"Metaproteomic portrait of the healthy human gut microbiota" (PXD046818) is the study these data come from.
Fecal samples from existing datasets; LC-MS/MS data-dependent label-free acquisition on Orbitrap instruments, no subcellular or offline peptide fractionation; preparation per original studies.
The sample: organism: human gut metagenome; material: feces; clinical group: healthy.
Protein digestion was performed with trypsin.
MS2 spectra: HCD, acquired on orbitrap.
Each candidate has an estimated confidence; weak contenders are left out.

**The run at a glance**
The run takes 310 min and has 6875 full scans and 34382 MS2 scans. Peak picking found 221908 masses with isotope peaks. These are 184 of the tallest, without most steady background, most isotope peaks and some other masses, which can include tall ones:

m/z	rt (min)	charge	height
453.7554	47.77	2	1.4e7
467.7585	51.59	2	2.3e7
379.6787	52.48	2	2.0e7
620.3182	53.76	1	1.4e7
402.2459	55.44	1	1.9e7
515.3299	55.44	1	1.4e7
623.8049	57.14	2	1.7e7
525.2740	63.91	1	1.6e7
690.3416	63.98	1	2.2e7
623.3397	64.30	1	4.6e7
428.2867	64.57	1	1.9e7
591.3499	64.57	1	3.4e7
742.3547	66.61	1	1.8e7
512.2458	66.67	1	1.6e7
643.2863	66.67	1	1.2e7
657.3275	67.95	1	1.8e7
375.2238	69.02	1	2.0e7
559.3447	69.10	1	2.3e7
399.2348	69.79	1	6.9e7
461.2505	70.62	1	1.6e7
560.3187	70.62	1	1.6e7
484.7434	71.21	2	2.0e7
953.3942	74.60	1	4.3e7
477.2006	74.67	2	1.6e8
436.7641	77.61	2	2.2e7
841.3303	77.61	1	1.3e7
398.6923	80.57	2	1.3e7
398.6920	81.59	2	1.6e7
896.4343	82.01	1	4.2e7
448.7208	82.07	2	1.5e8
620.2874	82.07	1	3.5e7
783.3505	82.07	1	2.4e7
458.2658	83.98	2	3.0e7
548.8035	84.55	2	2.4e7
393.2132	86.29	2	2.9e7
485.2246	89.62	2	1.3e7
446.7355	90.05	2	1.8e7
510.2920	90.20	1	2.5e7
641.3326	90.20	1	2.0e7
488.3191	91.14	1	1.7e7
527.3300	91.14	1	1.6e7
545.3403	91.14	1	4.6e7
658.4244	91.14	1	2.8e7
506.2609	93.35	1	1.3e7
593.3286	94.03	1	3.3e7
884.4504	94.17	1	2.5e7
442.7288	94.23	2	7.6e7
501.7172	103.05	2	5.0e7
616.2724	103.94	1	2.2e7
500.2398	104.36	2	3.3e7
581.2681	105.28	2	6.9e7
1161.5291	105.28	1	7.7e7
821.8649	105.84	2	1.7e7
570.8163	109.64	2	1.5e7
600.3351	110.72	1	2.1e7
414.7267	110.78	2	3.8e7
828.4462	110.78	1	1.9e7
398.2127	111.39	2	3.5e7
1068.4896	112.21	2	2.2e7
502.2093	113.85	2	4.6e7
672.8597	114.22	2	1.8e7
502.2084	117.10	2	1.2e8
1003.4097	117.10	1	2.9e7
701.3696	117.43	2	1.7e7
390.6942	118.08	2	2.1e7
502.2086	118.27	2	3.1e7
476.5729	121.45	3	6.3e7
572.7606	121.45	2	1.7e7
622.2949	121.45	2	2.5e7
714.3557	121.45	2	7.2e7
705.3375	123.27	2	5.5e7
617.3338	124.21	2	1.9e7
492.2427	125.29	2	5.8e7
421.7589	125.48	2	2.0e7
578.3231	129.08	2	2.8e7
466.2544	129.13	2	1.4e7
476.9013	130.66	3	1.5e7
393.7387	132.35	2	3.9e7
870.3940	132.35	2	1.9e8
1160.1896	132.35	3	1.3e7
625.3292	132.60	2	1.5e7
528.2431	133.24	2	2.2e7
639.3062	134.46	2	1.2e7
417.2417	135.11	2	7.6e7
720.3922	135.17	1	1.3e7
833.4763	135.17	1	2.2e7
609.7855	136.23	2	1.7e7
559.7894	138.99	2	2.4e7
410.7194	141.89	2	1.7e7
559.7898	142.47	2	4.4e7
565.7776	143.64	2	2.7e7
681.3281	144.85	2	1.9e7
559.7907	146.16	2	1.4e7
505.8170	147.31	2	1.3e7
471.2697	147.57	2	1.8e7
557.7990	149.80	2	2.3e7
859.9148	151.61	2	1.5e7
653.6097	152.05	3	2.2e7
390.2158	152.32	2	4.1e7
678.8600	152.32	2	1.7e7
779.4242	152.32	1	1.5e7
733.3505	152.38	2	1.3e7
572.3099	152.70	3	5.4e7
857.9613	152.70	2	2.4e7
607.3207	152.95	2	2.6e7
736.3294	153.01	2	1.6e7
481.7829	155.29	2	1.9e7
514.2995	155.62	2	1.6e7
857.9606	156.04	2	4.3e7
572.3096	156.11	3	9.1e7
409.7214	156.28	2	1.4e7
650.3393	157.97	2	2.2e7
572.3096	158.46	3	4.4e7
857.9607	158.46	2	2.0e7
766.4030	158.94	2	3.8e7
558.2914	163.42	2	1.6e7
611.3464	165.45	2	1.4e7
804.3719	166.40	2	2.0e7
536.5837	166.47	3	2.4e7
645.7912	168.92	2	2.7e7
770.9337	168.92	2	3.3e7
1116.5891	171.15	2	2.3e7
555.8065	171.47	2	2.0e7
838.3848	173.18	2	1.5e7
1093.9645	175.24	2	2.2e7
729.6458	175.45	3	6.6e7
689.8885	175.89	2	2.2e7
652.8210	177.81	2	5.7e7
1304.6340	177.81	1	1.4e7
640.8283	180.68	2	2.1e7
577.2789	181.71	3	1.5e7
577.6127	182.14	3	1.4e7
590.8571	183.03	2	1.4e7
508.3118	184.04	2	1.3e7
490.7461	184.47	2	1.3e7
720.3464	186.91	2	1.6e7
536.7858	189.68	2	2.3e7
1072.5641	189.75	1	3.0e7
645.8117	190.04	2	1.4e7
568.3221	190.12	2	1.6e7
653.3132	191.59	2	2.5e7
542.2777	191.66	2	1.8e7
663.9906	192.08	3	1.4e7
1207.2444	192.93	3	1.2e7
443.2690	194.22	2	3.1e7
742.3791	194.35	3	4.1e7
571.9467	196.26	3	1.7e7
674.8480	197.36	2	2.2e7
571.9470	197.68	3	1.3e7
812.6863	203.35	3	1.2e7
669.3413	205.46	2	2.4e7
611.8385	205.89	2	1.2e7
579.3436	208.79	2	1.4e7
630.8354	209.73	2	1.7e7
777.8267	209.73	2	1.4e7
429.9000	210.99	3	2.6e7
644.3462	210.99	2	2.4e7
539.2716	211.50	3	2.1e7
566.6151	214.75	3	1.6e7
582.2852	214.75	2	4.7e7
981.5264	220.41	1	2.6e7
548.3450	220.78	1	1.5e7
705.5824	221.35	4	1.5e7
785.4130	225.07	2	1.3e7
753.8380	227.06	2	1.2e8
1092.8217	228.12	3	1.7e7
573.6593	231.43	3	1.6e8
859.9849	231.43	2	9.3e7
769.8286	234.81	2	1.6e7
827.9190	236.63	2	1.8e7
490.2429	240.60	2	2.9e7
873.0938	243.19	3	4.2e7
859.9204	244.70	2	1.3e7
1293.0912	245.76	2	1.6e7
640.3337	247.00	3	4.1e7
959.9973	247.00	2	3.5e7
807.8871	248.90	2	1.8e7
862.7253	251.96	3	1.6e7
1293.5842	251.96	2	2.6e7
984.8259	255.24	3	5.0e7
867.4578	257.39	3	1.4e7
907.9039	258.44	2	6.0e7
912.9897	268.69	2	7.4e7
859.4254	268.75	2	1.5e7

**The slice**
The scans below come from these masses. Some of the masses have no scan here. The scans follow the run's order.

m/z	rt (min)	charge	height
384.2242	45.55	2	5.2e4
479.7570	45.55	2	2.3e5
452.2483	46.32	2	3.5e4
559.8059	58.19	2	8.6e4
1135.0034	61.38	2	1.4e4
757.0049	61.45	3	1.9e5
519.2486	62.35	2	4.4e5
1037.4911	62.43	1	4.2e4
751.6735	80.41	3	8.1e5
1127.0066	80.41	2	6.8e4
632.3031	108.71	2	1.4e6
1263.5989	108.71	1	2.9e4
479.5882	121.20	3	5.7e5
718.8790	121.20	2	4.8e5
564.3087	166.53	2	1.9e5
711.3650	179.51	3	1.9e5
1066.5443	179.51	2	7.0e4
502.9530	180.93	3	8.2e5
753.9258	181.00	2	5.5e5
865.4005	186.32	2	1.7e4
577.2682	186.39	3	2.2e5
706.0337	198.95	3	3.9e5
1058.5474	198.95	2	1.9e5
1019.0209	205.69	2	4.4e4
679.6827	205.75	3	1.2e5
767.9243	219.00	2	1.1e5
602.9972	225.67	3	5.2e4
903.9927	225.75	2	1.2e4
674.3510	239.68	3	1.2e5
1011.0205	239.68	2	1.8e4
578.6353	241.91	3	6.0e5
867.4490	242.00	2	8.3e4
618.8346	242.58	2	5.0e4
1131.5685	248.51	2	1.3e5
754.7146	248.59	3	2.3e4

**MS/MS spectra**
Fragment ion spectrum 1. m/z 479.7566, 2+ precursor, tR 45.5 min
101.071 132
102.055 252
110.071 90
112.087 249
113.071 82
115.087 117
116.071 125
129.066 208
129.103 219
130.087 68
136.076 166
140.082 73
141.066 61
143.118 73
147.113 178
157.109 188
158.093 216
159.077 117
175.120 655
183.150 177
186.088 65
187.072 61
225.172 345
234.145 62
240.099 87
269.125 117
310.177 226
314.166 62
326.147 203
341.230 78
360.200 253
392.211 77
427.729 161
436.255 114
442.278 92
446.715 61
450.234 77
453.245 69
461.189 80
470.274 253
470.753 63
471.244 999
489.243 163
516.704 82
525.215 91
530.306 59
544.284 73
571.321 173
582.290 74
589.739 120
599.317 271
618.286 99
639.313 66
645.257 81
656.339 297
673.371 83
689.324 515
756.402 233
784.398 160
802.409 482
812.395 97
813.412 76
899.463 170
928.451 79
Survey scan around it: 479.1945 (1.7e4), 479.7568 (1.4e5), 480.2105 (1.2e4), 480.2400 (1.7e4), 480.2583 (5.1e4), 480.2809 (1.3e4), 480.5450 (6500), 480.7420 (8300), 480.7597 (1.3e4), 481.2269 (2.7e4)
Ranked matches:
* RIAEEGQR 0.99
Ions assigned: 471.244 is precursor-NH3^2; 175.120 is y_1; 689.324 is y_6; 802.409 is y_7; 656.339 is b_6; 599.317 is b_5; 470.274 is b_4; 360.200 is y_3; 102.055 is E immonium; 112.087 is R-NH3 immonium; 756.402 is a_7; 158.093 is y_1-NH3; 157.109 is y_1-H2O; 571.321 is a_5; 489.243 is y_4; 784.398 is b_7; 101.071 is Q immonium; 159.077 is EG-CO internal; 618.286 is y_5; 442.278 is a_4; 341.230 is b_3; 582.290 is b_5-NH3; 453.245 is b_4-NH3; 639.313 is b_6-NH3; 186.088 is GQ internal; 470.753 is precursor-H2O^2; 187.072 is EG internal

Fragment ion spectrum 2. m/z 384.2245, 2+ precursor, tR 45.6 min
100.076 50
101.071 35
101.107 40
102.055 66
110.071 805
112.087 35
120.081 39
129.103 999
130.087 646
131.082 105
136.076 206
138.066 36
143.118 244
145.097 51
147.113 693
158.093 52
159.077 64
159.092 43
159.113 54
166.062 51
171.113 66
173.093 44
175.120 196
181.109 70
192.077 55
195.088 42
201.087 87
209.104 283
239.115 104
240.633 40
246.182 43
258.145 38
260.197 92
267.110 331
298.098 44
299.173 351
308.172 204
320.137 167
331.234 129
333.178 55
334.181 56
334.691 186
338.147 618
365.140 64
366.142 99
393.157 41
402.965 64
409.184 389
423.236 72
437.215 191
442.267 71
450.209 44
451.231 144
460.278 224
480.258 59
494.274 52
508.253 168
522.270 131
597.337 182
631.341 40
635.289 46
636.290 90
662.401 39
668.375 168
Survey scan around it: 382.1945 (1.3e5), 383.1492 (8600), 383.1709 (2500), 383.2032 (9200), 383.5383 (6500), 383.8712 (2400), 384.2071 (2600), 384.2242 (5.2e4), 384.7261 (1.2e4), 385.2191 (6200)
Ranked matches:
* VAHEAIK 0.99
Ions assigned: 129.103 is y_1-H2O; 110.071 is H immonium; 147.113 is y_1; 130.087 is y_1-NH3; 338.147 is AHE internal; 409.184 is AHEA internal; 299.173 is y_5^2; 267.110 is HE internal; 209.104 is AH internal; 143.118 is a_2; 460.278 is y_4; 308.172 is b_3; 437.215 is b_4; 334.691 is y_6^2; 597.337 is y_5; 508.253 is b_5; 668.375 is y_6; 320.137 is AHE-H2O internal; 451.231 is HEAI internal; 331.234 is y_3; 239.115 is HE-CO internal; 260.197 is y_2; 201.087 is EA internal; 442.267 is y_4-H2O; 181.109 is AH-CO internal; 171.113 is b_2; 102.055 is E immonium; 480.258 is a_5; 173.093 is EA-CO internal; 101.107 is K immonium

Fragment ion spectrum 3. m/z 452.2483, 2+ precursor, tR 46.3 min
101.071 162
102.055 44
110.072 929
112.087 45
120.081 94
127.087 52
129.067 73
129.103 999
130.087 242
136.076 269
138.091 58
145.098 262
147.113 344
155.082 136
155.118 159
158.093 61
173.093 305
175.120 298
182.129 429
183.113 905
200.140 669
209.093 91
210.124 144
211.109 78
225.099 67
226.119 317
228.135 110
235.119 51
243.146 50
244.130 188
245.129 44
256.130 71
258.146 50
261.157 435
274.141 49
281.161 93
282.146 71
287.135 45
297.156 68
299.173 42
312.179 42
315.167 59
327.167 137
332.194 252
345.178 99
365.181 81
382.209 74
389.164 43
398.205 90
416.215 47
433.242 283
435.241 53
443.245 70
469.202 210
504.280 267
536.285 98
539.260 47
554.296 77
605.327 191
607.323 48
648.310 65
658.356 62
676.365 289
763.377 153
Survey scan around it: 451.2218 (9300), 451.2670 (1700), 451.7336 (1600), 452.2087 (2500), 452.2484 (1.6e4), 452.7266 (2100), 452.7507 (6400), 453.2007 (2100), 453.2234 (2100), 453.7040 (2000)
Ranked matches:
* QVATATANK 0.99
Ions assigned: 129.103 is y_1-H2O; 200.140 is a_2; 261.157 is y_2; 147.113 is y_1; 676.365 is y_7; 433.242 is y_4; 504.280 is y_5; 332.194 is y_3; 130.087 is y_1-NH3; 605.327 is y_6; 244.130 is y_2-NH3; 101.071 is a_1; 210.124 is b_2-H2O; 228.135 is b_2; 345.178 is ATAT internal; 281.161 is b_3-H2O; 211.109 is b_2-NH3; 554.296 is b_6-H2O; 382.209 is b_4-H2O; 256.130 is TAT-H2O internal; 282.146 is b_3-NH3; 443.245 is precursor-H2O^2; 658.356 is y_7-H2O; 315.167 is y_3-NH3; 243.146 is y_2-H2O; 274.141 is TAT internal; 416.215 is y_4-NH3; 287.135 is TAN internal; 299.173 is b_3

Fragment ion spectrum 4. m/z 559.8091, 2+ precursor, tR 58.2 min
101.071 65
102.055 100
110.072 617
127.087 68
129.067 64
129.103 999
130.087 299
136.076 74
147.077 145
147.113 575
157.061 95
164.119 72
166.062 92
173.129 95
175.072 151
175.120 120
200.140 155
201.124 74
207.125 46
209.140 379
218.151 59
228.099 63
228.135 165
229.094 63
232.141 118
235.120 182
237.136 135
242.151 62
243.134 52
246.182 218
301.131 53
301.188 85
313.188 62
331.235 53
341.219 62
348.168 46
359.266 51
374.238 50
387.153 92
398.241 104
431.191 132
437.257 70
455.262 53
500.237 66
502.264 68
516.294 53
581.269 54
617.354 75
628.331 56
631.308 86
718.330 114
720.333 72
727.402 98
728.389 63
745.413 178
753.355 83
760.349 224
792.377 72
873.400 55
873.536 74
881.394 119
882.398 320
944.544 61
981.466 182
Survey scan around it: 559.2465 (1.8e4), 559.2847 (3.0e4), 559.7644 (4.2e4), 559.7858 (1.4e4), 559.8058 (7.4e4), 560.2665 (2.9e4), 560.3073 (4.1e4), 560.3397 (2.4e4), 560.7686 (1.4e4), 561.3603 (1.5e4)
Ranked matches:
* SSAKQEELVK 0.99
Ions assigned: 129.103 is y_1-H2O; 147.113 is y_1; 130.087 is y_1-NH3; 760.349 is b_7; 246.182 is y_2; 745.413 is y_6; 175.072 is b_2; 147.077 is a_2; 102.055 is E immonium; 727.402 is y_6-H2O; 157.061 is b_2-H2O; 387.153 is QEE internal; 631.308 is b_6; 617.354 is y_5; 437.257 is y_7^2; 502.264 is b_5; 500.237 is QEEL internal; 101.071 is Q immonium; 728.389 is y_6-NH3; 228.099 is b_3-H2O; 944.544 is y_8; 516.294 is y_9^2; 359.266 is y_3

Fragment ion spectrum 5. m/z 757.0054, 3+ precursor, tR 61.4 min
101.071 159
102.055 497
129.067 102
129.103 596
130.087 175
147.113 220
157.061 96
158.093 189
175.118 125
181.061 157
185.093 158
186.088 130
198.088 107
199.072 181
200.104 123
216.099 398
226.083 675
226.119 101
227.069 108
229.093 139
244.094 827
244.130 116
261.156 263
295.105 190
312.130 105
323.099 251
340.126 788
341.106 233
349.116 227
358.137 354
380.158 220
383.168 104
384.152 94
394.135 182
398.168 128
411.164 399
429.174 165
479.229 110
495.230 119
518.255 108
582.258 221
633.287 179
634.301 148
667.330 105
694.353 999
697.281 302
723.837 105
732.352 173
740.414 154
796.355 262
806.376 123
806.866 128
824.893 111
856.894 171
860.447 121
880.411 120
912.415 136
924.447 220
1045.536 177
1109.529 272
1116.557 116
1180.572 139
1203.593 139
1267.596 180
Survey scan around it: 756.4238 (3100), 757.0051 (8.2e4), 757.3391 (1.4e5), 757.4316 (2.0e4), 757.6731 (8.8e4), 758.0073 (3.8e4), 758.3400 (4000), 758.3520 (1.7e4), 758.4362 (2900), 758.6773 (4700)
Ranked matches:
* ENNAQTTNESAGQKVDSSM(ox)NK 0.99
Ions assigned: 244.094 is b_2; 340.126 is b_3-H2O; 226.083 is b_2-H2O; 129.103 is y_1-H2O; 102.055 is a_1; 411.164 is b_4-H2O; 216.099 is a_2; 358.137 is b_3; 697.281 is y_6; 1109.529 is y_10; 261.156 is y_2; 796.355 is y_7; 341.106 is b_3-NH3; 349.116 is SM(ox)N internal; 582.258 is y_5; 924.447 is y_8; 147.113 is y_1; 158.093 is NA-CO internal; 1267.596 is y_12; 633.287 is y_6-CH4SO; 1045.536 is y_10-CH4SO; 130.087 is y_1-NH3; 732.352 is y_7-CH4SO; 856.894 is y_16^2; 429.174 is b_4; 101.071 is Q immonium; 634.301 is y_12^2; 1203.593 is y_12-CH4SO; 1180.572 is y_11; 229.093 is NN internal; 912.415 is y_17-NH3^2; 186.088 is NA internal; 806.376 is y_15^2; 200.104 is AQ internal; 860.447 is y_8-CH4SO; 495.230 is y_4; 244.130 is y_2-NH3; 824.893 is y_16-CH4SO^2; 518.255 is y_5-CH4SO; 227.069 is b_2-NH3; 129.067 is AG internal

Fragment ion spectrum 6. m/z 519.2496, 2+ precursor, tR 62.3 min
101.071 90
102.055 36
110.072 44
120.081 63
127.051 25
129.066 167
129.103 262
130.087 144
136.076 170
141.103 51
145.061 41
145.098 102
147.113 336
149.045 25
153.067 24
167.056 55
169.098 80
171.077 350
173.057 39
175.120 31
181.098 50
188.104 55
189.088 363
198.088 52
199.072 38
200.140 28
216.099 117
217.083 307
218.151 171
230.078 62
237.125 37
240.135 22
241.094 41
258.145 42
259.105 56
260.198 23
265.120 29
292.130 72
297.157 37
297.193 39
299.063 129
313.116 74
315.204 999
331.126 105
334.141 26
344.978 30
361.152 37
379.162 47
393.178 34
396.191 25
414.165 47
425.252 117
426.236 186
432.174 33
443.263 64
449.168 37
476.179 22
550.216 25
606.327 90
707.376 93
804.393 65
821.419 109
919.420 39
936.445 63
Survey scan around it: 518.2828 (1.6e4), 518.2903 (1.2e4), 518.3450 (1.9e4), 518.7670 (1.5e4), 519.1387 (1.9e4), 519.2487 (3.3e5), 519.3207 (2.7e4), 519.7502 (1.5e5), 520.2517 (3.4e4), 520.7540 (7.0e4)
Ranked matches:
* TDNTYQPAK 0.99
Ions assigned: 315.204 is y_3; 189.088 is a_2; 147.113 is y_1; 217.083 is b_2; 129.103 is y_1-H2O; 426.236 is y_4-NH3; 218.151 is y_2; 136.076 is Y immonium; 130.087 is y_1-NH3; 216.099 is NT internal; 425.252 is y_4-H2O; 821.419 is y_7; 331.126 is b_3; 707.376 is y_6; 606.327 is y_5; 101.071 is Q immonium; 169.098 is PA internal; 313.116 is b_3-H2O; 292.130 is YQ internal; 804.393 is y_7-NH3; 443.263 is y_4; 936.445 is y_8; 230.078 is DN internal; 188.104 is NT-CO internal; 198.088 is NT-H2O internal; 141.103 is PA-CO internal; 379.162 is NTY internal; 414.165 is b_4-H2O; 297.193 is y_3-H2O; 919.420 is y_8-NH3; 199.072 is b_2-H2O; 297.157 is QPA internal; 237.125 is TY-CO internal; 361.152 is NTY-H2O internal; 393.178 is TYQ internal; 432.174 is b_4; 265.120 is TY internal; 200.140 is y_2-H2O

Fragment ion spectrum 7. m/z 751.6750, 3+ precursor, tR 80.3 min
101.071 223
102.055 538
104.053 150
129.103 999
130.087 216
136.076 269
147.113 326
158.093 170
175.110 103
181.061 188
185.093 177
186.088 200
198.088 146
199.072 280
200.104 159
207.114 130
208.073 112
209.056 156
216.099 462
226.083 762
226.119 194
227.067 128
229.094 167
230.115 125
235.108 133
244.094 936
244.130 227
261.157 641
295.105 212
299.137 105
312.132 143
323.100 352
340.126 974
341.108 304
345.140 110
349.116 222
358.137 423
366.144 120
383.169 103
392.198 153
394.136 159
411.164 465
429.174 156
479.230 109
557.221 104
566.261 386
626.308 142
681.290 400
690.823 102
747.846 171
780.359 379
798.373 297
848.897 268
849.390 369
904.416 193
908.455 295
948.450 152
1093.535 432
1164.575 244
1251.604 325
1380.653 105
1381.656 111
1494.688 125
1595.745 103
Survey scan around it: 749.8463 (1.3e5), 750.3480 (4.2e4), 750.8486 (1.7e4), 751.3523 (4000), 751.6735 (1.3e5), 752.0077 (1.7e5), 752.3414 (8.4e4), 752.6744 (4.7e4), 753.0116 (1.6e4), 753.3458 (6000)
Compared with scan 5, this peptide measures about 15.99 Da lighter. The peaks in common include scan 5's b_2, b_3, b_4, y_1 and y_2. Moved by the same mass: that scan's y_4 to 479.230, y_5 to 566.261, y_6 to 681.290, y_7 to 780.359, y_8 to 908.455.
Ranked matches:
* ENNAQTTNESAGQKVDSSMNK 0.99
Ions assigned: 129.103 is y_1-H2O; 340.126 is b_3-H2O; 244.094 is b_2; 226.083 is b_2-H2O; 261.157 is y_2; 102.055 is a_1; 411.164 is b_4-H2O; 216.099 is a_2; 1093.535 is y_10; 358.137 is b_3; 681.290 is y_6; 566.261 is y_5; 780.359 is y_7; 147.113 is y_1; 1251.604 is y_12; 341.108 is b_3-NH3; 798.373 is y_15^2; 908.455 is y_8; 848.897 is y_16^2; 1164.575 is y_11; 244.130 is y_2-NH3; 101.071 is Q immonium; 130.087 is y_1-NH3; 186.088 is NA internal; 904.416 is y_17-NH3^2; 747.846 is y_14^2; 158.093 is NA-CO internal; 229.094 is NN internal; 200.104 is AQ internal; 429.174 is b_4; 392.198 is y_3; 948.450 is y_18^2; 104.053 is M immonium; 626.308 is y_12^2; 227.067 is b_2-NH3; 230.115 is QT internal; 1494.688 is y_14; 1381.656 is y_13 iso1; 345.140 is TNE internal; 479.230 is y_4; 1380.653 is y_13; 1595.745 is y_15; 690.823 is y_13^2

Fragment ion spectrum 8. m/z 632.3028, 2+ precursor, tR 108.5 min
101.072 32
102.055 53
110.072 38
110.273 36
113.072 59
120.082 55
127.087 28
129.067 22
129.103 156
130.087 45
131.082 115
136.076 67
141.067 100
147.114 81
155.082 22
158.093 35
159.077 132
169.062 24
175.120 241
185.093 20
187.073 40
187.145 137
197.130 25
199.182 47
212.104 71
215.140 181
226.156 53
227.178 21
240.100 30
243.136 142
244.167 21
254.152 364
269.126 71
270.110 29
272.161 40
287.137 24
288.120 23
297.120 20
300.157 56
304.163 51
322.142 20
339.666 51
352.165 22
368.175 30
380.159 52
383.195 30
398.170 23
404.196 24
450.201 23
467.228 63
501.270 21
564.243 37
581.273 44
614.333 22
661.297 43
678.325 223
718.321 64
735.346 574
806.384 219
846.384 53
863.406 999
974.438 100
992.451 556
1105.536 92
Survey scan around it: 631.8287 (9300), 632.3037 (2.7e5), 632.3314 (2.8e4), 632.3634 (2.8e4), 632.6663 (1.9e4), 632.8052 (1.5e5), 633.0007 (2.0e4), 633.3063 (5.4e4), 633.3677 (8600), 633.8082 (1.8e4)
Ranked matches:
* GTLEGAGPNYER 0.99
Ions assigned: 863.406 is y_8; 735.346 is y_6; 992.451 is y_9; 254.152 is b_3-H2O; 175.120 is y_1; 678.325 is y_5; 806.384 is y_7; 215.140 is TL internal; 243.136 is LE internal; 187.145 is TL-CO internal; 159.077 is b_2; 131.082 is a_2; 974.438 is y_9-H2O; 141.067 is b_2-H2O; 1105.536 is y_10; 269.126 is GPN internal; 212.104 is PN internal; 136.076 is Y immonium; 718.321 is y_6-NH3; 467.228 is y_3; 300.157 is LEG internal; 102.055 is E immonium; 846.384 is y_8-NH3; 304.163 is y_2; 581.273 is y_4; 661.297 is y_5-NH3; 272.161 is b_3; 187.073 is EG internal; 564.243 is y_4-NH3; 158.093 is y_1-NH3; 101.072 is GA-CO internal; 383.195 is b_4-H2O; 368.175 is y_6^2; 127.087 is GP-CO internal; 197.130 is TL-H2O internal; 287.137 is y_2-NH3; 169.062 is EG-H2O internal; 450.201 is y_3-NH3; 155.082 is GP internal; 129.067 is GA internal; 244.167 is a_3

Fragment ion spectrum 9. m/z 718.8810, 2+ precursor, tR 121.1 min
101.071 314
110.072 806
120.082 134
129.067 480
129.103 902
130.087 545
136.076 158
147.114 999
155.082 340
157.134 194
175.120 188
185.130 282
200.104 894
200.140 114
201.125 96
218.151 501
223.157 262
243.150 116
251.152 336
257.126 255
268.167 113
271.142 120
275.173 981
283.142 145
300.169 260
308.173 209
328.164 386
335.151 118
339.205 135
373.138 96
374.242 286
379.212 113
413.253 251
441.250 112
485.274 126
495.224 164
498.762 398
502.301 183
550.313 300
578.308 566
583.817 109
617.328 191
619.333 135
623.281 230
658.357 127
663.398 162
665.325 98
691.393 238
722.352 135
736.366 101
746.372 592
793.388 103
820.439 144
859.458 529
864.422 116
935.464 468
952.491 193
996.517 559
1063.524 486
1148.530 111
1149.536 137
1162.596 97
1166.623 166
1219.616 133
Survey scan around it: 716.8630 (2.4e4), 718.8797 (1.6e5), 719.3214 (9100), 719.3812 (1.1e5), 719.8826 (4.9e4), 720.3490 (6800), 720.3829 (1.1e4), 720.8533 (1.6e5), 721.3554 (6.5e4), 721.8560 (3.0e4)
Ranked matches:
* AGAAGLHIEDQVGAK 0.99
Ions assigned: 147.114 is y_1; 275.173 is y_3; 129.103 is y_1-H2O; 200.104 is b_3; 110.072 is H immonium; 746.372 is y_7; 578.308 is b_7; 996.517 is y_9; 130.087 is y_1-NH3; 859.458 is y_8; 218.151 is y_2; 1063.524 is b_11; 129.067 is b_2; 935.464 is b_10; 498.762 is y_9^2; 328.164 is b_5; 251.152 is LH internal; 101.071 is a_2; 550.313 is a_7; 374.242 is y_4; 223.157 is LH-CO internal; 300.169 is a_5; 257.126 is GAAG internal; 413.253 is a_6; 691.393 is b_8; 308.173 is GLH internal; 617.328 is y_6; 502.301 is y_5; 1166.623 is y_11; 495.224 is HIED internal; 663.398 is a_8; 820.439 is b_9; 619.333 is y_12^2; 1219.616 is b_13; 485.274 is y_5-NH3; 271.142 is b_4; 200.140 is y_2-H2O; 379.212 is AGLH internal; 441.250 is b_6; 583.817 is y_11^2; 1162.596 is b_12; 373.138 is EDQ internal; 201.125 is y_2-NH3

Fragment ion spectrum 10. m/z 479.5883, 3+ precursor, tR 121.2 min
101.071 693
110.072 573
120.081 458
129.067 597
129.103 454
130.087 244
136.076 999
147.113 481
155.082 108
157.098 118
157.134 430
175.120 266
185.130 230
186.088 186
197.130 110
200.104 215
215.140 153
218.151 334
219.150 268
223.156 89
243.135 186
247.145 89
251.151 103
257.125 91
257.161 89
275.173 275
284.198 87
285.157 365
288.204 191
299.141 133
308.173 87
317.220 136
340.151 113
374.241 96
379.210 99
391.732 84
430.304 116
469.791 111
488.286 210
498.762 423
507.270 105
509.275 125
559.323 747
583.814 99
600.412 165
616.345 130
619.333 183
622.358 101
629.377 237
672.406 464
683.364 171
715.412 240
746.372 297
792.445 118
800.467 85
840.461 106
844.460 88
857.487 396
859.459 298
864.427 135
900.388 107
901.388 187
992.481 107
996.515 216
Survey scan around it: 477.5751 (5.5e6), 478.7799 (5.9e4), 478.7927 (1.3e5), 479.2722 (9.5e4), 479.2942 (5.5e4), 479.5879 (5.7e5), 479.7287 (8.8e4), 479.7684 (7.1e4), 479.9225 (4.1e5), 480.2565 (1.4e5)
The same neutral mass as scan 9, at another charge and at about the same time. Shared peaks include scan 9's y_3, y_4, y_7, y_8, y_9, y_9^2, y_11^2 and y_12^2.
Ranked matches:
* AGAAGLHIEDQVGAK 0.99
Ions assigned: 101.071 is a_2; 129.067 is b_2; 110.072 is H immonium; 147.113 is y_1; 129.103 is y_1-H2O; 498.762 is y_9^2; 285.157 is QVG internal; 218.151 is y_2; 859.459 is y_8; 746.372 is y_7; 275.173 is y_3; 130.087 is y_1-NH3; 996.515 is y_9; 200.104 is b_3; 619.333 is y_12^2; 683.364 is y_14^2; 583.814 is y_11^2; 379.210 is AGLH internal; 374.241 is y_4; 257.125 is GAAG internal; 257.161 is y_3-H2O; 308.173 is GLH internal

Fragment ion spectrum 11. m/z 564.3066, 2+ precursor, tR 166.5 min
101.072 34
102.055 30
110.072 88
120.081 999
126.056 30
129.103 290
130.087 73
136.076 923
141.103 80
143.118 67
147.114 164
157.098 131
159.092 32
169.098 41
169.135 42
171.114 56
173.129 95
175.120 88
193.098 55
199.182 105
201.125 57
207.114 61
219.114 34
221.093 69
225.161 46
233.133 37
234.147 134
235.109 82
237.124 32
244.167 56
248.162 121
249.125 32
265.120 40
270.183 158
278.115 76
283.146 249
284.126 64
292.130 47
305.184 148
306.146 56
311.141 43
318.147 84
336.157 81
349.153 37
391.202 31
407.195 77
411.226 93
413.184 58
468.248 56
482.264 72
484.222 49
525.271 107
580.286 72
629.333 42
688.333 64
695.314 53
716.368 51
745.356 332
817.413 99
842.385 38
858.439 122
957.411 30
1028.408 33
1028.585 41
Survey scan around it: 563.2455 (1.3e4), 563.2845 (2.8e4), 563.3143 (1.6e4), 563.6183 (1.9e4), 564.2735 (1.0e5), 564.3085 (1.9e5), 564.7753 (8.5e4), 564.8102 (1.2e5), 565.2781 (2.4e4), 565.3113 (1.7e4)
Ranked matches:
* VGLIGYGYASK 0.99
Ions assigned: 136.076 is Y immonium; 745.356 is y_7; 129.103 is a_2; 147.114 is y_1; 270.183 is b_3; 305.184 is y_3; 234.147 is y_2; 157.098 is b_2; 858.439 is y_8; 525.271 is y_5; 235.109 is YA internal; 336.157 is y_6-NH3^2; 278.115 is GYG internal; 130.087 is y_1-NH3; 221.093 is GY internal; 143.118 is GL-CO internal; 688.333 is y_6; 207.114 is YA-CO internal; 171.114 is GL internal; 468.248 is y_4; 193.098 is GY-CO internal; 292.130 is GYA internal; 391.202 is IGYG internal

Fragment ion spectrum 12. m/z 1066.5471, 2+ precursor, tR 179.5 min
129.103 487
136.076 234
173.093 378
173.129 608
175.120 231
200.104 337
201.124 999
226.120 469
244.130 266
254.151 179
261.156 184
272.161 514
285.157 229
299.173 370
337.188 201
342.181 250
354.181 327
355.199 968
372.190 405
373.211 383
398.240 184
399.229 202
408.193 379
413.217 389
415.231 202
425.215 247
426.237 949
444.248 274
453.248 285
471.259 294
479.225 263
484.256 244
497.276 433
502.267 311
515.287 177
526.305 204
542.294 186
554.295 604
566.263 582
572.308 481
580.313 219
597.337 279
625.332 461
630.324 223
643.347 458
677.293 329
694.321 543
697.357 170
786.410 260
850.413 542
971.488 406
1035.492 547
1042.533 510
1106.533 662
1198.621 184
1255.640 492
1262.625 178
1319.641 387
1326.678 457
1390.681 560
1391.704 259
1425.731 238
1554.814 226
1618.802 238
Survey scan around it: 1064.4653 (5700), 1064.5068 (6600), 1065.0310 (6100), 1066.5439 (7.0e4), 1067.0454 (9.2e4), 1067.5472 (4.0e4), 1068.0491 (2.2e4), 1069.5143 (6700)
Ranked matches:
* SLATAAGAVAGGVAGQGVQSAM(ox)NK 0.99
Ions assigned: 201.124 is b_2; 355.199 is b_4-H2O; 426.237 is b_5-H2O; 1106.533 is y_11; 173.129 is a_2; 554.295 is b_7-H2O; 566.263 is y_5; 1390.681 is y_15; 1035.492 is y_10; 694.321 is y_6; 850.413 is y_8; 272.161 is b_3; 1042.533 is y_11-CH4SO; 1255.640 is y_14-CH4SO; 129.103 is y_1-H2O; 572.308 is b_7; 625.332 is b_8-H2O; 643.347 is b_8; 1326.678 is y_15-CH4SO; 497.276 is b_6-H2O; 372.190 is GVQS internal; 413.217 is QGVQ internal; 1319.641 is y_14; 373.211 is b_4; 408.193 is y_3; 173.093 is AT internal; 299.173 is AGAV internal; 200.104 is AAG internal; 677.293 is y_6-NH3; 502.267 is y_5-CH4SO; 444.248 is b_5; 244.130 is y_2-NH3; 479.225 is y_4; 786.410 is y_8-CH4SO; 342.181 is GQGV internal; 285.157 is QGV internal; 630.324 is y_6-CH4SO; 415.231 is y_4-CH4SO; 261.156 is y_2; 1198.621 is y_13-CH4SO; 254.151 is b_3-H2O; 1262.625 is y_13; 515.287 is b_6

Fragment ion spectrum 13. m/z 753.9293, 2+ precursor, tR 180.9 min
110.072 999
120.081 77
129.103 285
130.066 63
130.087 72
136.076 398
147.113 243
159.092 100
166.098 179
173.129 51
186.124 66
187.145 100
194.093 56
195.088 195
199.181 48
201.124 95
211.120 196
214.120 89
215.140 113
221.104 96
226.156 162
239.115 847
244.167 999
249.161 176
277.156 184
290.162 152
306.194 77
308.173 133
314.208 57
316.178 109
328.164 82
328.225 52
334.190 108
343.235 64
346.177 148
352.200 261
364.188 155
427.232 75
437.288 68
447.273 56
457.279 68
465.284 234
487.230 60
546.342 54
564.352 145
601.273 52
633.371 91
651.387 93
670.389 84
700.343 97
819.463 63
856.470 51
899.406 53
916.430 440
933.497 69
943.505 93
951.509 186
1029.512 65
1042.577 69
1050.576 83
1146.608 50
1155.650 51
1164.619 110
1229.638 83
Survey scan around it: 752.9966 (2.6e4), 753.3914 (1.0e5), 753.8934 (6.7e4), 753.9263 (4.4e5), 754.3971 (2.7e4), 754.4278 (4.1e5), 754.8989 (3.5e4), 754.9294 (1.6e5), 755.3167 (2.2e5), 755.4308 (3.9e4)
Ranked matches:
* HTIIVSWGGVNVPK 0.99
Ions assigned: 244.167 is y_2; 110.072 is H immonium; 239.115 is b_2; 129.103 is y_1-H2O; 352.200 is b_3; 147.113 is y_1; 465.284 is b_4; 211.120 is a_2; 951.509 is b_9; 226.156 is y_2-H2O; 564.352 is b_5; 215.140 is TI internal; 1164.619 is b_11; 334.190 is b_3-H2O; 187.145 is TI-CO internal; 159.092 is W immonium; 221.104 is b_2-H2O; 651.387 is b_6; 943.505 is y_9; 633.371 is b_6-H2O; 214.120 is VN internal; 670.389 is y_7; 1050.576 is b_10; 328.164 is GGVN internal; 130.087 is y_1-NH3; 1042.577 is y_10; 933.497 is b_9-H2O; 457.279 is y_4; 437.288 is a_4; 186.124 is VN-CO internal; 343.235 is y_3; 447.273 is b_4-H2O; 546.342 is b_5-H2O; 328.225 is TII internal; 856.470 is y_8; 1155.650 is y_11; 1146.608 is b_11-H2O

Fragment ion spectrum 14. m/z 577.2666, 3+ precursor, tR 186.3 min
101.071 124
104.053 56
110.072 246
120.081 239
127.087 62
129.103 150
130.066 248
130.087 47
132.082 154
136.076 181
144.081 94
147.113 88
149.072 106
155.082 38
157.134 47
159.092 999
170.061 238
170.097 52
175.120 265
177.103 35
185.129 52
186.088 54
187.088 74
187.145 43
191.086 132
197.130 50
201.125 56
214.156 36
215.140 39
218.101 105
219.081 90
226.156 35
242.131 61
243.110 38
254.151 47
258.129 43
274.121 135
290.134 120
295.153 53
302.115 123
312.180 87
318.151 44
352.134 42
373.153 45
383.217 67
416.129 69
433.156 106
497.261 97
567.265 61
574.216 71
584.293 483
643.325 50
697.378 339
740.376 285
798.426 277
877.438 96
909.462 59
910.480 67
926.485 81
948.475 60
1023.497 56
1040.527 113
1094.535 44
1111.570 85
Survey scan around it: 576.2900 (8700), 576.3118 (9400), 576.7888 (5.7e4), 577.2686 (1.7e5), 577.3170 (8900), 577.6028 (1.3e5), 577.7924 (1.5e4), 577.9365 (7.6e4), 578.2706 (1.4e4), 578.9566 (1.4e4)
Ranked matches:
* WMDWANQTLSNAHR 0.99
Ions assigned: 159.092 is W immonium; 584.293 is y_5; 697.378 is y_6; 798.426 is y_7; 175.120 is y_1; 110.072 is H immonium; 274.121 is DW-CO internal; 101.071 is Q immonium; 302.115 is DW internal; 290.134 is a_2; 1040.527 is y_9; 433.156 is b_3; 497.261 is y_4; 312.180 is y_2; 1111.570 is y_10; 926.485 is y_8; 383.217 is y_3; 567.265 is y_5-NH3; 909.462 is y_8-NH3; 104.053 is M immonium; 201.125 is LS internal; 1023.497 is y_9-NH3; 186.088 is AN internal; 295.153 is y_2-NH3; 197.130 is TL-H2O internal; 373.153 is DWA internal; 1094.535 is y_10-NH3; 187.145 is TL-CO internal; 215.140 is TL internal; 243.110 is NQ internal
Further peaks fit a co-eluting peptide: M(ox)AVGFM(ox)LAHPYGFTR (3+, m/z 577.28): 219.081 is b_2; 318.151 is b_3; 643.325 is y_5; 740.376 is y_6; 877.438 is y_7; 948.475 is y_8

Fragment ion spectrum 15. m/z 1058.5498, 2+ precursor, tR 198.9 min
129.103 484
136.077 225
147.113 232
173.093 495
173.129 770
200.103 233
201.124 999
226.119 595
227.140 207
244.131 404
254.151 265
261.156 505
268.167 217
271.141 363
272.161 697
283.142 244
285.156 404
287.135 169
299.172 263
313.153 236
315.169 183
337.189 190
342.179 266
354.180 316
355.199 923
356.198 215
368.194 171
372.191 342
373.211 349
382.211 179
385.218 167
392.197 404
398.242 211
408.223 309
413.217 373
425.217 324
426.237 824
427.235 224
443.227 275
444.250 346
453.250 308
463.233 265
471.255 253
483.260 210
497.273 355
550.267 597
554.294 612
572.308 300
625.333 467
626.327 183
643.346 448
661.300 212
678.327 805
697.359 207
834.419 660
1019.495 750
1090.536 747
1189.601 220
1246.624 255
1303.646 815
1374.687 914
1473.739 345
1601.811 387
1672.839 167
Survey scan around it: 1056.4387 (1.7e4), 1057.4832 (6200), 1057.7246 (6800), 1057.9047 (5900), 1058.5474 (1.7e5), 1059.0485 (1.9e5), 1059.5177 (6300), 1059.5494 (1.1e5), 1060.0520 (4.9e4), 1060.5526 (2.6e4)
Compared with scan 12, this peptide measures about 15.99 Da lighter. Shared peaks include that scan's b_2, b_3, b_4, b_5, b_7, b_8 and y_2. Moved by the same mass: that scan's y_3 to 392.197, y_4 to 463.233, y_5 to 550.267, y_6 to 678.327, y_8 to 834.419.
Ranked matches:
* SLATAAGAVAGGVAGQGVQSAMNK 0.99
Ions assigned: 201.124 is b_2; 355.199 is b_4-H2O; 1374.687 is y_15; 426.237 is b_5-H2O; 1303.646 is y_14; 678.327 is y_6; 173.129 is a_2; 1019.495 is y_10; 1090.536 is y_11; 272.161 is b_3; 834.419 is y_8; 554.294 is b_7-H2O; 550.267 is y_5; 261.156 is y_2; 173.093 is AT internal; 129.103 is y_1-H2O; 625.333 is b_8-H2O; 643.346 is b_8; 244.131 is y_2-NH3; 392.197 is y_3; 285.156 is QGV internal; 1601.811 is y_18; 413.217 is QGVQ internal; 271.141 is AAGA internal; 497.273 is b_6-H2O; 373.211 is b_4; 444.250 is b_5; 1473.739 is y_16; 372.191 is GVQS internal; 572.308 is b_7; 342.179 is GQGV internal; 463.233 is y_4; 254.151 is b_3-H2O; 299.172 is AGAV internal; 1246.624 is y_13; 200.103 is AAG internal; 147.113 is y_1; 1189.601 is y_12; 661.300 is y_6-NH3; 315.169 is VQS internal; 287.135 is QSA internal; 1672.839 is y_19

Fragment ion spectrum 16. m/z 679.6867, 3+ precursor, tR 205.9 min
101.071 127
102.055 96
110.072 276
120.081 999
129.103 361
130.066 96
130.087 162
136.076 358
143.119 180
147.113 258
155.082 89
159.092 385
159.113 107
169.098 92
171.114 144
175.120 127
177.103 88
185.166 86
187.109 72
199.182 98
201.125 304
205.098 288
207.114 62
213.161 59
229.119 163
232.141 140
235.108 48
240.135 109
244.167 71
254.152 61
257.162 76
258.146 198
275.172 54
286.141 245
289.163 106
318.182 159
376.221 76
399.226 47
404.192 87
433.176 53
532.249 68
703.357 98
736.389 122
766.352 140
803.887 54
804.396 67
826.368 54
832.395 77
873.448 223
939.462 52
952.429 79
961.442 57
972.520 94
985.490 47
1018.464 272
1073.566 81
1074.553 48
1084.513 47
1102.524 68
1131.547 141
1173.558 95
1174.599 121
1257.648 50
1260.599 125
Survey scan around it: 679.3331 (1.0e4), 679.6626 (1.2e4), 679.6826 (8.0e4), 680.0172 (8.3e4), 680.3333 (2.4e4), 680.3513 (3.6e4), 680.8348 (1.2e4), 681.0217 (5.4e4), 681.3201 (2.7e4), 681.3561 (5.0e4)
Ranked matches:
* FGILDGLM(ox)TTVHSTTATQK 0.99
Ions assigned: 120.081 is F immonium; 129.103 is y_1-H2O; 205.098 is b_2; 110.072 is H immonium; 147.113 is y_1; 286.141 is LDG internal; 873.448 is y_8; 258.146 is y_2-NH3; 130.087 is y_1-NH3; 318.182 is b_3; 101.071 is Q immonium; 736.389 is y_7; 1174.599 is y_11; 972.520 is y_9; 177.103 is a_2; 1073.566 is y_10; 376.221 is y_3; 257.162 is y_2-H2O; 275.172 is y_2; 803.887 is y_15^2; 433.176 is DGLM(ox) internal; 1257.648 is y_12-CH4SO; 399.226 is GILD internal

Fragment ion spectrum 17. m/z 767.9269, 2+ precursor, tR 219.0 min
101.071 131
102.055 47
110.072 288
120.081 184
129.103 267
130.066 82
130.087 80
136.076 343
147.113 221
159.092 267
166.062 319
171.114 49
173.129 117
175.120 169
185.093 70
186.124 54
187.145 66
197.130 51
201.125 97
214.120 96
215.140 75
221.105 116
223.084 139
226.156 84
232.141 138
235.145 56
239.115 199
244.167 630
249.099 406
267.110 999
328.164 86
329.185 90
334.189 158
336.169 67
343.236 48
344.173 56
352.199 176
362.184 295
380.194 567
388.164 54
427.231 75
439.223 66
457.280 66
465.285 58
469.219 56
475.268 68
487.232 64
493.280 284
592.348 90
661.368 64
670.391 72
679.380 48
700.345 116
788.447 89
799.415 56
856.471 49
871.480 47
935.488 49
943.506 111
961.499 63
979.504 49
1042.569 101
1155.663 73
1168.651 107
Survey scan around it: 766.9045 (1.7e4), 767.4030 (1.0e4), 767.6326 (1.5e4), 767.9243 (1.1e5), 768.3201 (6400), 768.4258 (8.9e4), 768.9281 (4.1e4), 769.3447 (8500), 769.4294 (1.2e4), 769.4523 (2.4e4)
Against scan 13, this peptide measures about 28.00 Da heavier. Shared peaks include scan 13's y_2, y_3, y_4, y_7, y_8, y_9, y_10 and y_11. Shifted by that mass: that scan's b_2 to 267.110, b_3 to 380.194, b_4 to 493.280, b_5 to 592.348, b_6 to 679.380.
Ranked matches:
* (fo)-HTIIVSWGGVNVPK 0.85
* another sequence or form 0.15
Ions assigned: 267.110 is b_2; 244.167 is y_2; 380.194 is b_3; 249.099 is b_2-H2O; 166.062 is b_1; 362.184 is b_3-H2O; 110.072 is H immonium; 493.280 is b_4; 129.103 is y_1-H2O; 159.092 is W immonium; 147.113 is y_1; 239.115 is a_2; 352.199 is a_3; 943.506 is y_9; 1042.569 is y_10; 214.120 is VN internal; 592.348 is b_5; 328.164 is GGVN internal; 226.156 is y_2-H2O; 130.087 is y_1-NH3; 215.140 is TI internal; 1155.663 is y_11; 670.391 is y_7; 475.268 is b_4-H2O; 457.280 is y_4; 187.145 is TI-CO internal; 661.368 is b_6-H2O; 961.499 is b_9-H2O; 465.285 is a_4; 388.164 is SWGG internal; 186.124 is VN-CO internal; 197.130 is VP internal; 856.471 is y_8; 979.504 is b_9; 343.236 is y_3; 679.380 is b_6

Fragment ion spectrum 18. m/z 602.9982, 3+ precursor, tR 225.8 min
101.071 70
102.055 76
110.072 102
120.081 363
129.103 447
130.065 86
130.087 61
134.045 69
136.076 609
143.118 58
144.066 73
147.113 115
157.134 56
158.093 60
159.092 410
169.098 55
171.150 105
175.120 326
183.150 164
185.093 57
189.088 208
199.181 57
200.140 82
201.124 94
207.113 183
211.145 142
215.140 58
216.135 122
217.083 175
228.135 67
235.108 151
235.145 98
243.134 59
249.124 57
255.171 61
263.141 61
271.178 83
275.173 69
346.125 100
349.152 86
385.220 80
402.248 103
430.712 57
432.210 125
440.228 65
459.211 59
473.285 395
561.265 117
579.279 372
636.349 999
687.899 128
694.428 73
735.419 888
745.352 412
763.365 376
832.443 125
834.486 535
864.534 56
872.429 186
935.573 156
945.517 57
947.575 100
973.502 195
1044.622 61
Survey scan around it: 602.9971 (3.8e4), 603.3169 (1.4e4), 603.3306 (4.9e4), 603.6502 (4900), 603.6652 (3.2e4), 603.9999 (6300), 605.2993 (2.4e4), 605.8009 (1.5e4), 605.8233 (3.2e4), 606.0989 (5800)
Ranked matches:
* DTSKFPSPLVVYANIR 0.99
Ions assigned: 636.349 is y_5; 735.419 is y_6; 136.076 is Y immonium; 834.486 is y_7; 745.352 is b_7-H2O; 473.285 is y_4; 763.365 is b_7; 579.279 is b_5; 120.081 is F immonium; 175.120 is y_1; 189.088 is a_2; 973.502 is b_9; 207.113 is YA-CO internal; 217.083 is b_2; 183.150 is PL-CO internal; 235.108 is YA internal; 211.145 is PL internal; 432.210 is b_4; 216.135 is SK internal; 561.265 is b_5-H2O; 402.248 is y_3; 947.575 is y_8; 235.145 is VY-CO internal; 349.152 is YAN internal; 271.178 is y_2-NH3; 200.140 is NI-CO internal; 385.220 is y_3-NH3; 228.135 is NI internal; 263.141 is VY internal; 1044.622 is y_9; 158.093 is y_1-NH3; 185.093 is PS internal; 430.712 is b_8^2

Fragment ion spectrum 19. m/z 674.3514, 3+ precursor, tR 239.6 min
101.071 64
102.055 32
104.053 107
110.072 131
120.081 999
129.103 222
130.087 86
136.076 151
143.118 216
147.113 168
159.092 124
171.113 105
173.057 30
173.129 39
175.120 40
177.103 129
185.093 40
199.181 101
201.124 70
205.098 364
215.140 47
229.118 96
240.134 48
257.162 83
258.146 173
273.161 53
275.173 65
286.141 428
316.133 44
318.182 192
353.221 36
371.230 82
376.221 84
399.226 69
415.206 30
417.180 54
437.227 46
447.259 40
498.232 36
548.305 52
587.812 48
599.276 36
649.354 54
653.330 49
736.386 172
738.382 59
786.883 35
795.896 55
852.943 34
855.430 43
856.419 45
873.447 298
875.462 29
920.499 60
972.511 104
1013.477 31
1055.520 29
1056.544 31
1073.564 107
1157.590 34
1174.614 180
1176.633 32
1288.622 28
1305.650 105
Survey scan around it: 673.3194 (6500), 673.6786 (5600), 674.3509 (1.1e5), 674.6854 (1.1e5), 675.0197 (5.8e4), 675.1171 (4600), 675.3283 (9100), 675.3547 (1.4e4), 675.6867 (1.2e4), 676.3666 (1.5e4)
Compared with scan 16, the neutral mass is about 16.01 Da lighter. Recurring here: that scan's y_1, y_2, y_3, y_7, y_8, y_9, y_10 and y_11. Moved by the same mass, divided by the ion's charge: that scan's y_15^2 to 795.896.
Ranked matches:
* FGILDGLMTTVHSTTATQK 0.99
Ions assigned: 120.081 is F immonium; 286.141 is LDG internal; 205.098 is b_2; 873.447 is y_8; 129.103 is y_1-H2O; 143.118 is GI-CO internal; 318.182 is b_3; 1174.614 is y_11; 258.146 is y_2-NH3; 736.386 is y_7; 147.113 is y_1; 110.072 is H immonium; 177.103 is a_2; 1073.564 is y_10; 104.053 is M immonium; 171.113 is GI internal; 1305.650 is y_12; 972.511 is y_9; 229.118 is LD internal; 130.087 is y_1-NH3; 376.221 is y_3; 257.162 is y_2-H2O; 201.124 is TV internal; 399.226 is GILD internal; 275.173 is y_2; 101.071 is Q immonium; 738.382 is y_14^2; 795.896 is y_15^2; 417.180 is DGLM internal; 649.354 is y_6; 548.305 is y_5; 653.330 is y_12^2; 587.812 is y_11^2; 437.227 is y_8^2; 856.419 is y_8-NH3; 855.430 is y_8-H2O; 447.259 is y_4; 173.129 is TV-CO internal; 1157.590 is y_11-NH3; 1056.544 is y_10-NH3; 173.057 is DG internal; 1288.622 is y_12-NH3

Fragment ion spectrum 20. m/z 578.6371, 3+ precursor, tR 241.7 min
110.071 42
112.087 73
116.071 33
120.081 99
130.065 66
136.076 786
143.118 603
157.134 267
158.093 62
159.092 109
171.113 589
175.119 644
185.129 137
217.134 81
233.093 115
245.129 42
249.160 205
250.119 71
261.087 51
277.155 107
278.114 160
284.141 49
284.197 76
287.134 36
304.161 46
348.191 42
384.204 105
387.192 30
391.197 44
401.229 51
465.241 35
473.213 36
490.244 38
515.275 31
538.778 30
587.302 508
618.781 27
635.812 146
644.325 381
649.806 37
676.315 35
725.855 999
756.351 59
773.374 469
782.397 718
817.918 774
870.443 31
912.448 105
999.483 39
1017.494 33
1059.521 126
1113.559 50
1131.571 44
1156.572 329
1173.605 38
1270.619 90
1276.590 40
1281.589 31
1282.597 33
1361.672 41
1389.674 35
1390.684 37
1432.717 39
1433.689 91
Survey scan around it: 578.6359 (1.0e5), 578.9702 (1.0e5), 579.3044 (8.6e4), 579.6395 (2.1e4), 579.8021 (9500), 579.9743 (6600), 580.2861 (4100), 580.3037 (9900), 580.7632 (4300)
Ranked matches:
* VAIYNPFRPWWER 0.99
Ions assigned: 725.855 is y_10^2; 136.076 is Y immonium; 817.918 is y_12^2; 782.397 is y_11^2; 175.119 is y_1; 143.118 is a_2; 171.113 is b_2; 587.302 is y_8^2; 773.374 is y_5; 644.325 is y_9^2; 1156.572 is y_8-NH3; 157.134 is AI-CO internal; 249.160 is IY-CO internal; 278.114 is YN internal; 635.812 is y_9-NH3^2; 185.129 is AI internal; 1059.521 is y_7-NH3; 159.092 is W immonium; 277.155 is IY internal; 912.448 is y_6-NH3; 120.081 is F immonium; 1433.689 is y_10-NH3; 1270.619 is y_9-NH3; 217.134 is PF-CO internal; 284.197 is b_3; 112.087 is R-NH3 immonium; 250.119 is YN-CO internal; 158.093 is y_1-NH3; 756.351 is y_5-NH3; 401.229 is PFR internal; 284.141 is PW internal; 304.161 is y_2; 391.197 is IYN internal; 348.191 is AIY internal; 245.129 is PF internal; 490.244 is y_3; 1173.605 is y_8; 287.134 is y_2-NH3; 473.213 is y_3-NH3; 465.241 is y_6^2; 870.443 is PFRPWW internal; 515.275 is NPFR internal; 387.192 is y_5^2; 538.778 is y_7^2

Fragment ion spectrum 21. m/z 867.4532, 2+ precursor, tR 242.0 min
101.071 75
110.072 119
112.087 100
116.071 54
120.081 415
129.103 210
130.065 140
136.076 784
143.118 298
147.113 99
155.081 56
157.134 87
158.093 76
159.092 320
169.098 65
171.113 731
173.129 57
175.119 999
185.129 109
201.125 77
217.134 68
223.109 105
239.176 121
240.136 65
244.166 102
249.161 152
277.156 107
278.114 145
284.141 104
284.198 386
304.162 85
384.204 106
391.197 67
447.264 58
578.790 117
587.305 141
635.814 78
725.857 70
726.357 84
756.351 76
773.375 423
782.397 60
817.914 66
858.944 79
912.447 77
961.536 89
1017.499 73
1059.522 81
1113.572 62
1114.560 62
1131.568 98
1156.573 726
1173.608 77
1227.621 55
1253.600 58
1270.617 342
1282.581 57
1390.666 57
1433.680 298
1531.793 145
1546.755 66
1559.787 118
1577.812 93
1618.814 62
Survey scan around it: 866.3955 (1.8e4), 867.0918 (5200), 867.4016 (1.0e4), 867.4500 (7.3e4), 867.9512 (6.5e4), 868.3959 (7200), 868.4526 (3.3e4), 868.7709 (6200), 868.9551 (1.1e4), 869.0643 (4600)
The same neutral mass as scan 20, at another charge and at about the same time. Recurring here: scan 20's y_1, y_2, y_5, y_8, y_8^2, y_10^2, y_11^2 and y_12^2.
Ranked matches:
* VAIYNPFRPWWER 0.99
Ions assigned: 175.119 is y_1; 136.076 is Y immonium; 171.113 is b_2; 1156.573 is y_8-NH3; 773.375 is y_5; 120.081 is F immonium; 284.198 is b_3; 1270.617 is y_9-NH3; 159.092 is W immonium; 1433.680 is y_10-NH3; 143.118 is a_2; 249.161 is IY-CO internal; 1531.793 is a_12; 278.114 is YN internal; 587.305 is y_8^2; 1559.787 is b_12; 578.790 is y_8-NH3^2; 185.129 is AI internal; 277.156 is IY internal; 284.141 is PW internal; 112.087 is R-NH3 immonium; 961.536 is b_8; 157.134 is AI-CO internal; 304.162 is y_2; 726.357 is y_10^2 iso1; 1059.522 is y_7-NH3; 858.944 is precursor-NH3^2; 635.814 is y_9-NH3^2; 912.447 is y_6-NH3; 1173.608 is y_8; 756.351 is y_5-NH3; 158.093 is y_1-NH3; 725.857 is y_10^2; 391.197 is IYN internal; 817.914 is y_12^2; 1546.755 is y_11-NH3; 782.397 is y_11^2; 447.264 is b_4; 1227.621 is b_10-NH3

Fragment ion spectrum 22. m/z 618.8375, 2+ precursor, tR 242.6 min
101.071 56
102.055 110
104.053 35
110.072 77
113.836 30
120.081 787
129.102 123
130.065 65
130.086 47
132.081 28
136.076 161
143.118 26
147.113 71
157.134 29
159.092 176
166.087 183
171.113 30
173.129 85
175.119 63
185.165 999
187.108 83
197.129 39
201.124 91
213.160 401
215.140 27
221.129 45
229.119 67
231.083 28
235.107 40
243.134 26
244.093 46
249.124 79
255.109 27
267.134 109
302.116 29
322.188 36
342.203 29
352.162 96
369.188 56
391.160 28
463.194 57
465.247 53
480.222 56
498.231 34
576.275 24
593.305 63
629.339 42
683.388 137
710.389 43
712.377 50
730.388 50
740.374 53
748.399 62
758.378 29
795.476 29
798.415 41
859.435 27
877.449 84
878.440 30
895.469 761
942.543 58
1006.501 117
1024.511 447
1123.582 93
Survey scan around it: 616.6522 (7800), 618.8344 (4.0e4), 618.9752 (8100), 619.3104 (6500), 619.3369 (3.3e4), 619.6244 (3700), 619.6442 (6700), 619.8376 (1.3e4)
Ranked matches:
* LVEPDRIFTF 0.99
Ions assigned: 185.165 is a_2; 120.081 is F immonium; 895.469 is y_7; 1024.511 is y_8; 213.160 is b_2; 166.087 is y_1; 683.388 is y_5; 1006.501 is y_8-H2O; 102.055 is E immonium; 267.134 is y_2; 1123.582 is y_9; 201.124 is VE-CO internal; 249.124 is y_2-H2O; 229.119 is VE internal; 369.188 is PDR internal; 730.388 is PDRIFT internal; 710.389 is b_6; 629.339 is PDRIF internal; 798.415 is y_6; 498.231 is EPDR internal; 878.440 is y_7-NH3; 342.203 is b_3

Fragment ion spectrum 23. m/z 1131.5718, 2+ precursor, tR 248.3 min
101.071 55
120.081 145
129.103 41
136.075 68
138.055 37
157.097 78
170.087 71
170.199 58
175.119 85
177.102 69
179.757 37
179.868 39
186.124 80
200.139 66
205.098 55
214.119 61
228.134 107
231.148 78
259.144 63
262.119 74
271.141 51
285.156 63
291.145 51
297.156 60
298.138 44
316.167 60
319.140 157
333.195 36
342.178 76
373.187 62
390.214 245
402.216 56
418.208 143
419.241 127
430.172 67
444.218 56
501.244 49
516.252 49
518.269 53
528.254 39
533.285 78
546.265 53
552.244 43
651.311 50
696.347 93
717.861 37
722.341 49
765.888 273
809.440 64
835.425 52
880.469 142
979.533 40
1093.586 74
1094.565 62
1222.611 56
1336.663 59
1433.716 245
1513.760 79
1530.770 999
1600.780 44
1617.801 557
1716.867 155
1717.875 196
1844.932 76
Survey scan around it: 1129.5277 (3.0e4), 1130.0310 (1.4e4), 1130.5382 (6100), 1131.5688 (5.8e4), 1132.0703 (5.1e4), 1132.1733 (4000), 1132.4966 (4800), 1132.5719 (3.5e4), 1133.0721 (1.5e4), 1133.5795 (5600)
Ranked matches:
* GFGGVQVSPPNENVAIYNPFR 0.99
Ions assigned: 1530.770 is y_13; 1617.801 is y_14; 765.888 is y_13^2; 390.214 is a_5; 1433.716 is y_12; 1717.875 is y_15 iso1; 319.140 is b_4; 1716.867 is y_15; 120.081 is F immonium; 418.208 is b_5; 880.469 is y_7; 419.241 is y_3; 228.134 is VQ internal; 696.347 is y_5; 175.119 is y_1; 186.124 is NV-CO internal; 1513.760 is y_13-NH3; 533.285 is y_4; 157.097 is GV internal; 342.178 is GGVQ internal; 1844.932 is y_16; 1093.586 is y_9; 262.119 is b_3; 177.102 is a_2; 136.075 is Y immonium; 200.139 is VQ-CO internal; 809.440 is y_6; 285.156 is GVQ internal; 214.119 is NV internal; 1336.663 is y_11; 402.216 is y_3-NH3; 1222.611 is y_10; 205.098 is b_2; 101.071 is Q immonium; 518.269 is a_6; 546.265 is b_6; 291.145 is a_4; 651.311 is PPNENV internal; 516.252 is y_4-NH3; 1600.780 is y_14-NH3; 552.244 is PPNEN internal; 129.103 is GV-CO internal; 979.533 is y_8; 528.254 is b_6-H2O

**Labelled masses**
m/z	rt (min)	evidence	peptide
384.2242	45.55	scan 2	VAHEAIK
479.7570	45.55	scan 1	RIAEEGQR
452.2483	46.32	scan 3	QVATATANK
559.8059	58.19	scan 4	SSAKQEELVK
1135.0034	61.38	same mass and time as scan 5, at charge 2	ENNAQTTNESAGQKVDSSM(ox)NK
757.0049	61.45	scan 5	ENNAQTTNESAGQKVDSSM(ox)NK
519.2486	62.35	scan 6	TDNTYQPAK
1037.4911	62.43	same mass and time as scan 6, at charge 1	TDNTYQPAK
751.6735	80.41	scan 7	ENNAQTTNESAGQKVDSSMNK
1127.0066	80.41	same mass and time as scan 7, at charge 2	ENNAQTTNESAGQKVDSSMNK
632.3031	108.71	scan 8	GTLEGAGPNYER
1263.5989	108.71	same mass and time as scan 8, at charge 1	GTLEGAGPNYER
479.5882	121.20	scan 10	AGAAGLHIEDQVGAK
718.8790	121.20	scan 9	AGAAGLHIEDQVGAK
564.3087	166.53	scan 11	VGLIGYGYASK
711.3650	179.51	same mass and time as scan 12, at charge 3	SLATAAGAVAGGVAGQGVQSAM(ox)NK
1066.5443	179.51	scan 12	SLATAAGAVAGGVAGQGVQSAM(ox)NK
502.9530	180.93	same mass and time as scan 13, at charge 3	HTIIVSWGGVNVPK
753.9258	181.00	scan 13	HTIIVSWGGVNVPK
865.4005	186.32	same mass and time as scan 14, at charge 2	WMDWANQTLSNAHR
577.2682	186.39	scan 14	WMDWANQTLSNAHR
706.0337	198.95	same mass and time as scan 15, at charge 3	SLATAAGAVAGGVAGQGVQSAMNK
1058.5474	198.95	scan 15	SLATAAGAVAGGVAGQGVQSAMNK
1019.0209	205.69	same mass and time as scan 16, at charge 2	FGILDGLM(ox)TTVHSTTATQK
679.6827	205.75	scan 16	FGILDGLM(ox)TTVHSTTATQK
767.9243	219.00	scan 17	(fo)-HTIIVSWGGVNVPK
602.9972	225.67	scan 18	DTSKFPSPLVVYANIR
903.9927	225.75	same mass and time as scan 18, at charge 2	DTSKFPSPLVVYANIR
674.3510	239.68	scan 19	FGILDGLMTTVHSTTATQK
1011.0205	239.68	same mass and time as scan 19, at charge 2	FGILDGLMTTVHSTTATQK
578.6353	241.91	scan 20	VAIYNPFRPWWER
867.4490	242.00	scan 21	VAIYNPFRPWWER
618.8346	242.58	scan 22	LVEPDRIFTF
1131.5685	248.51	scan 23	GFGGVQVSPPNENVAIYNPFR
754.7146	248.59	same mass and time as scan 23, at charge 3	GFGGVQVSPPNENVAIYNPFR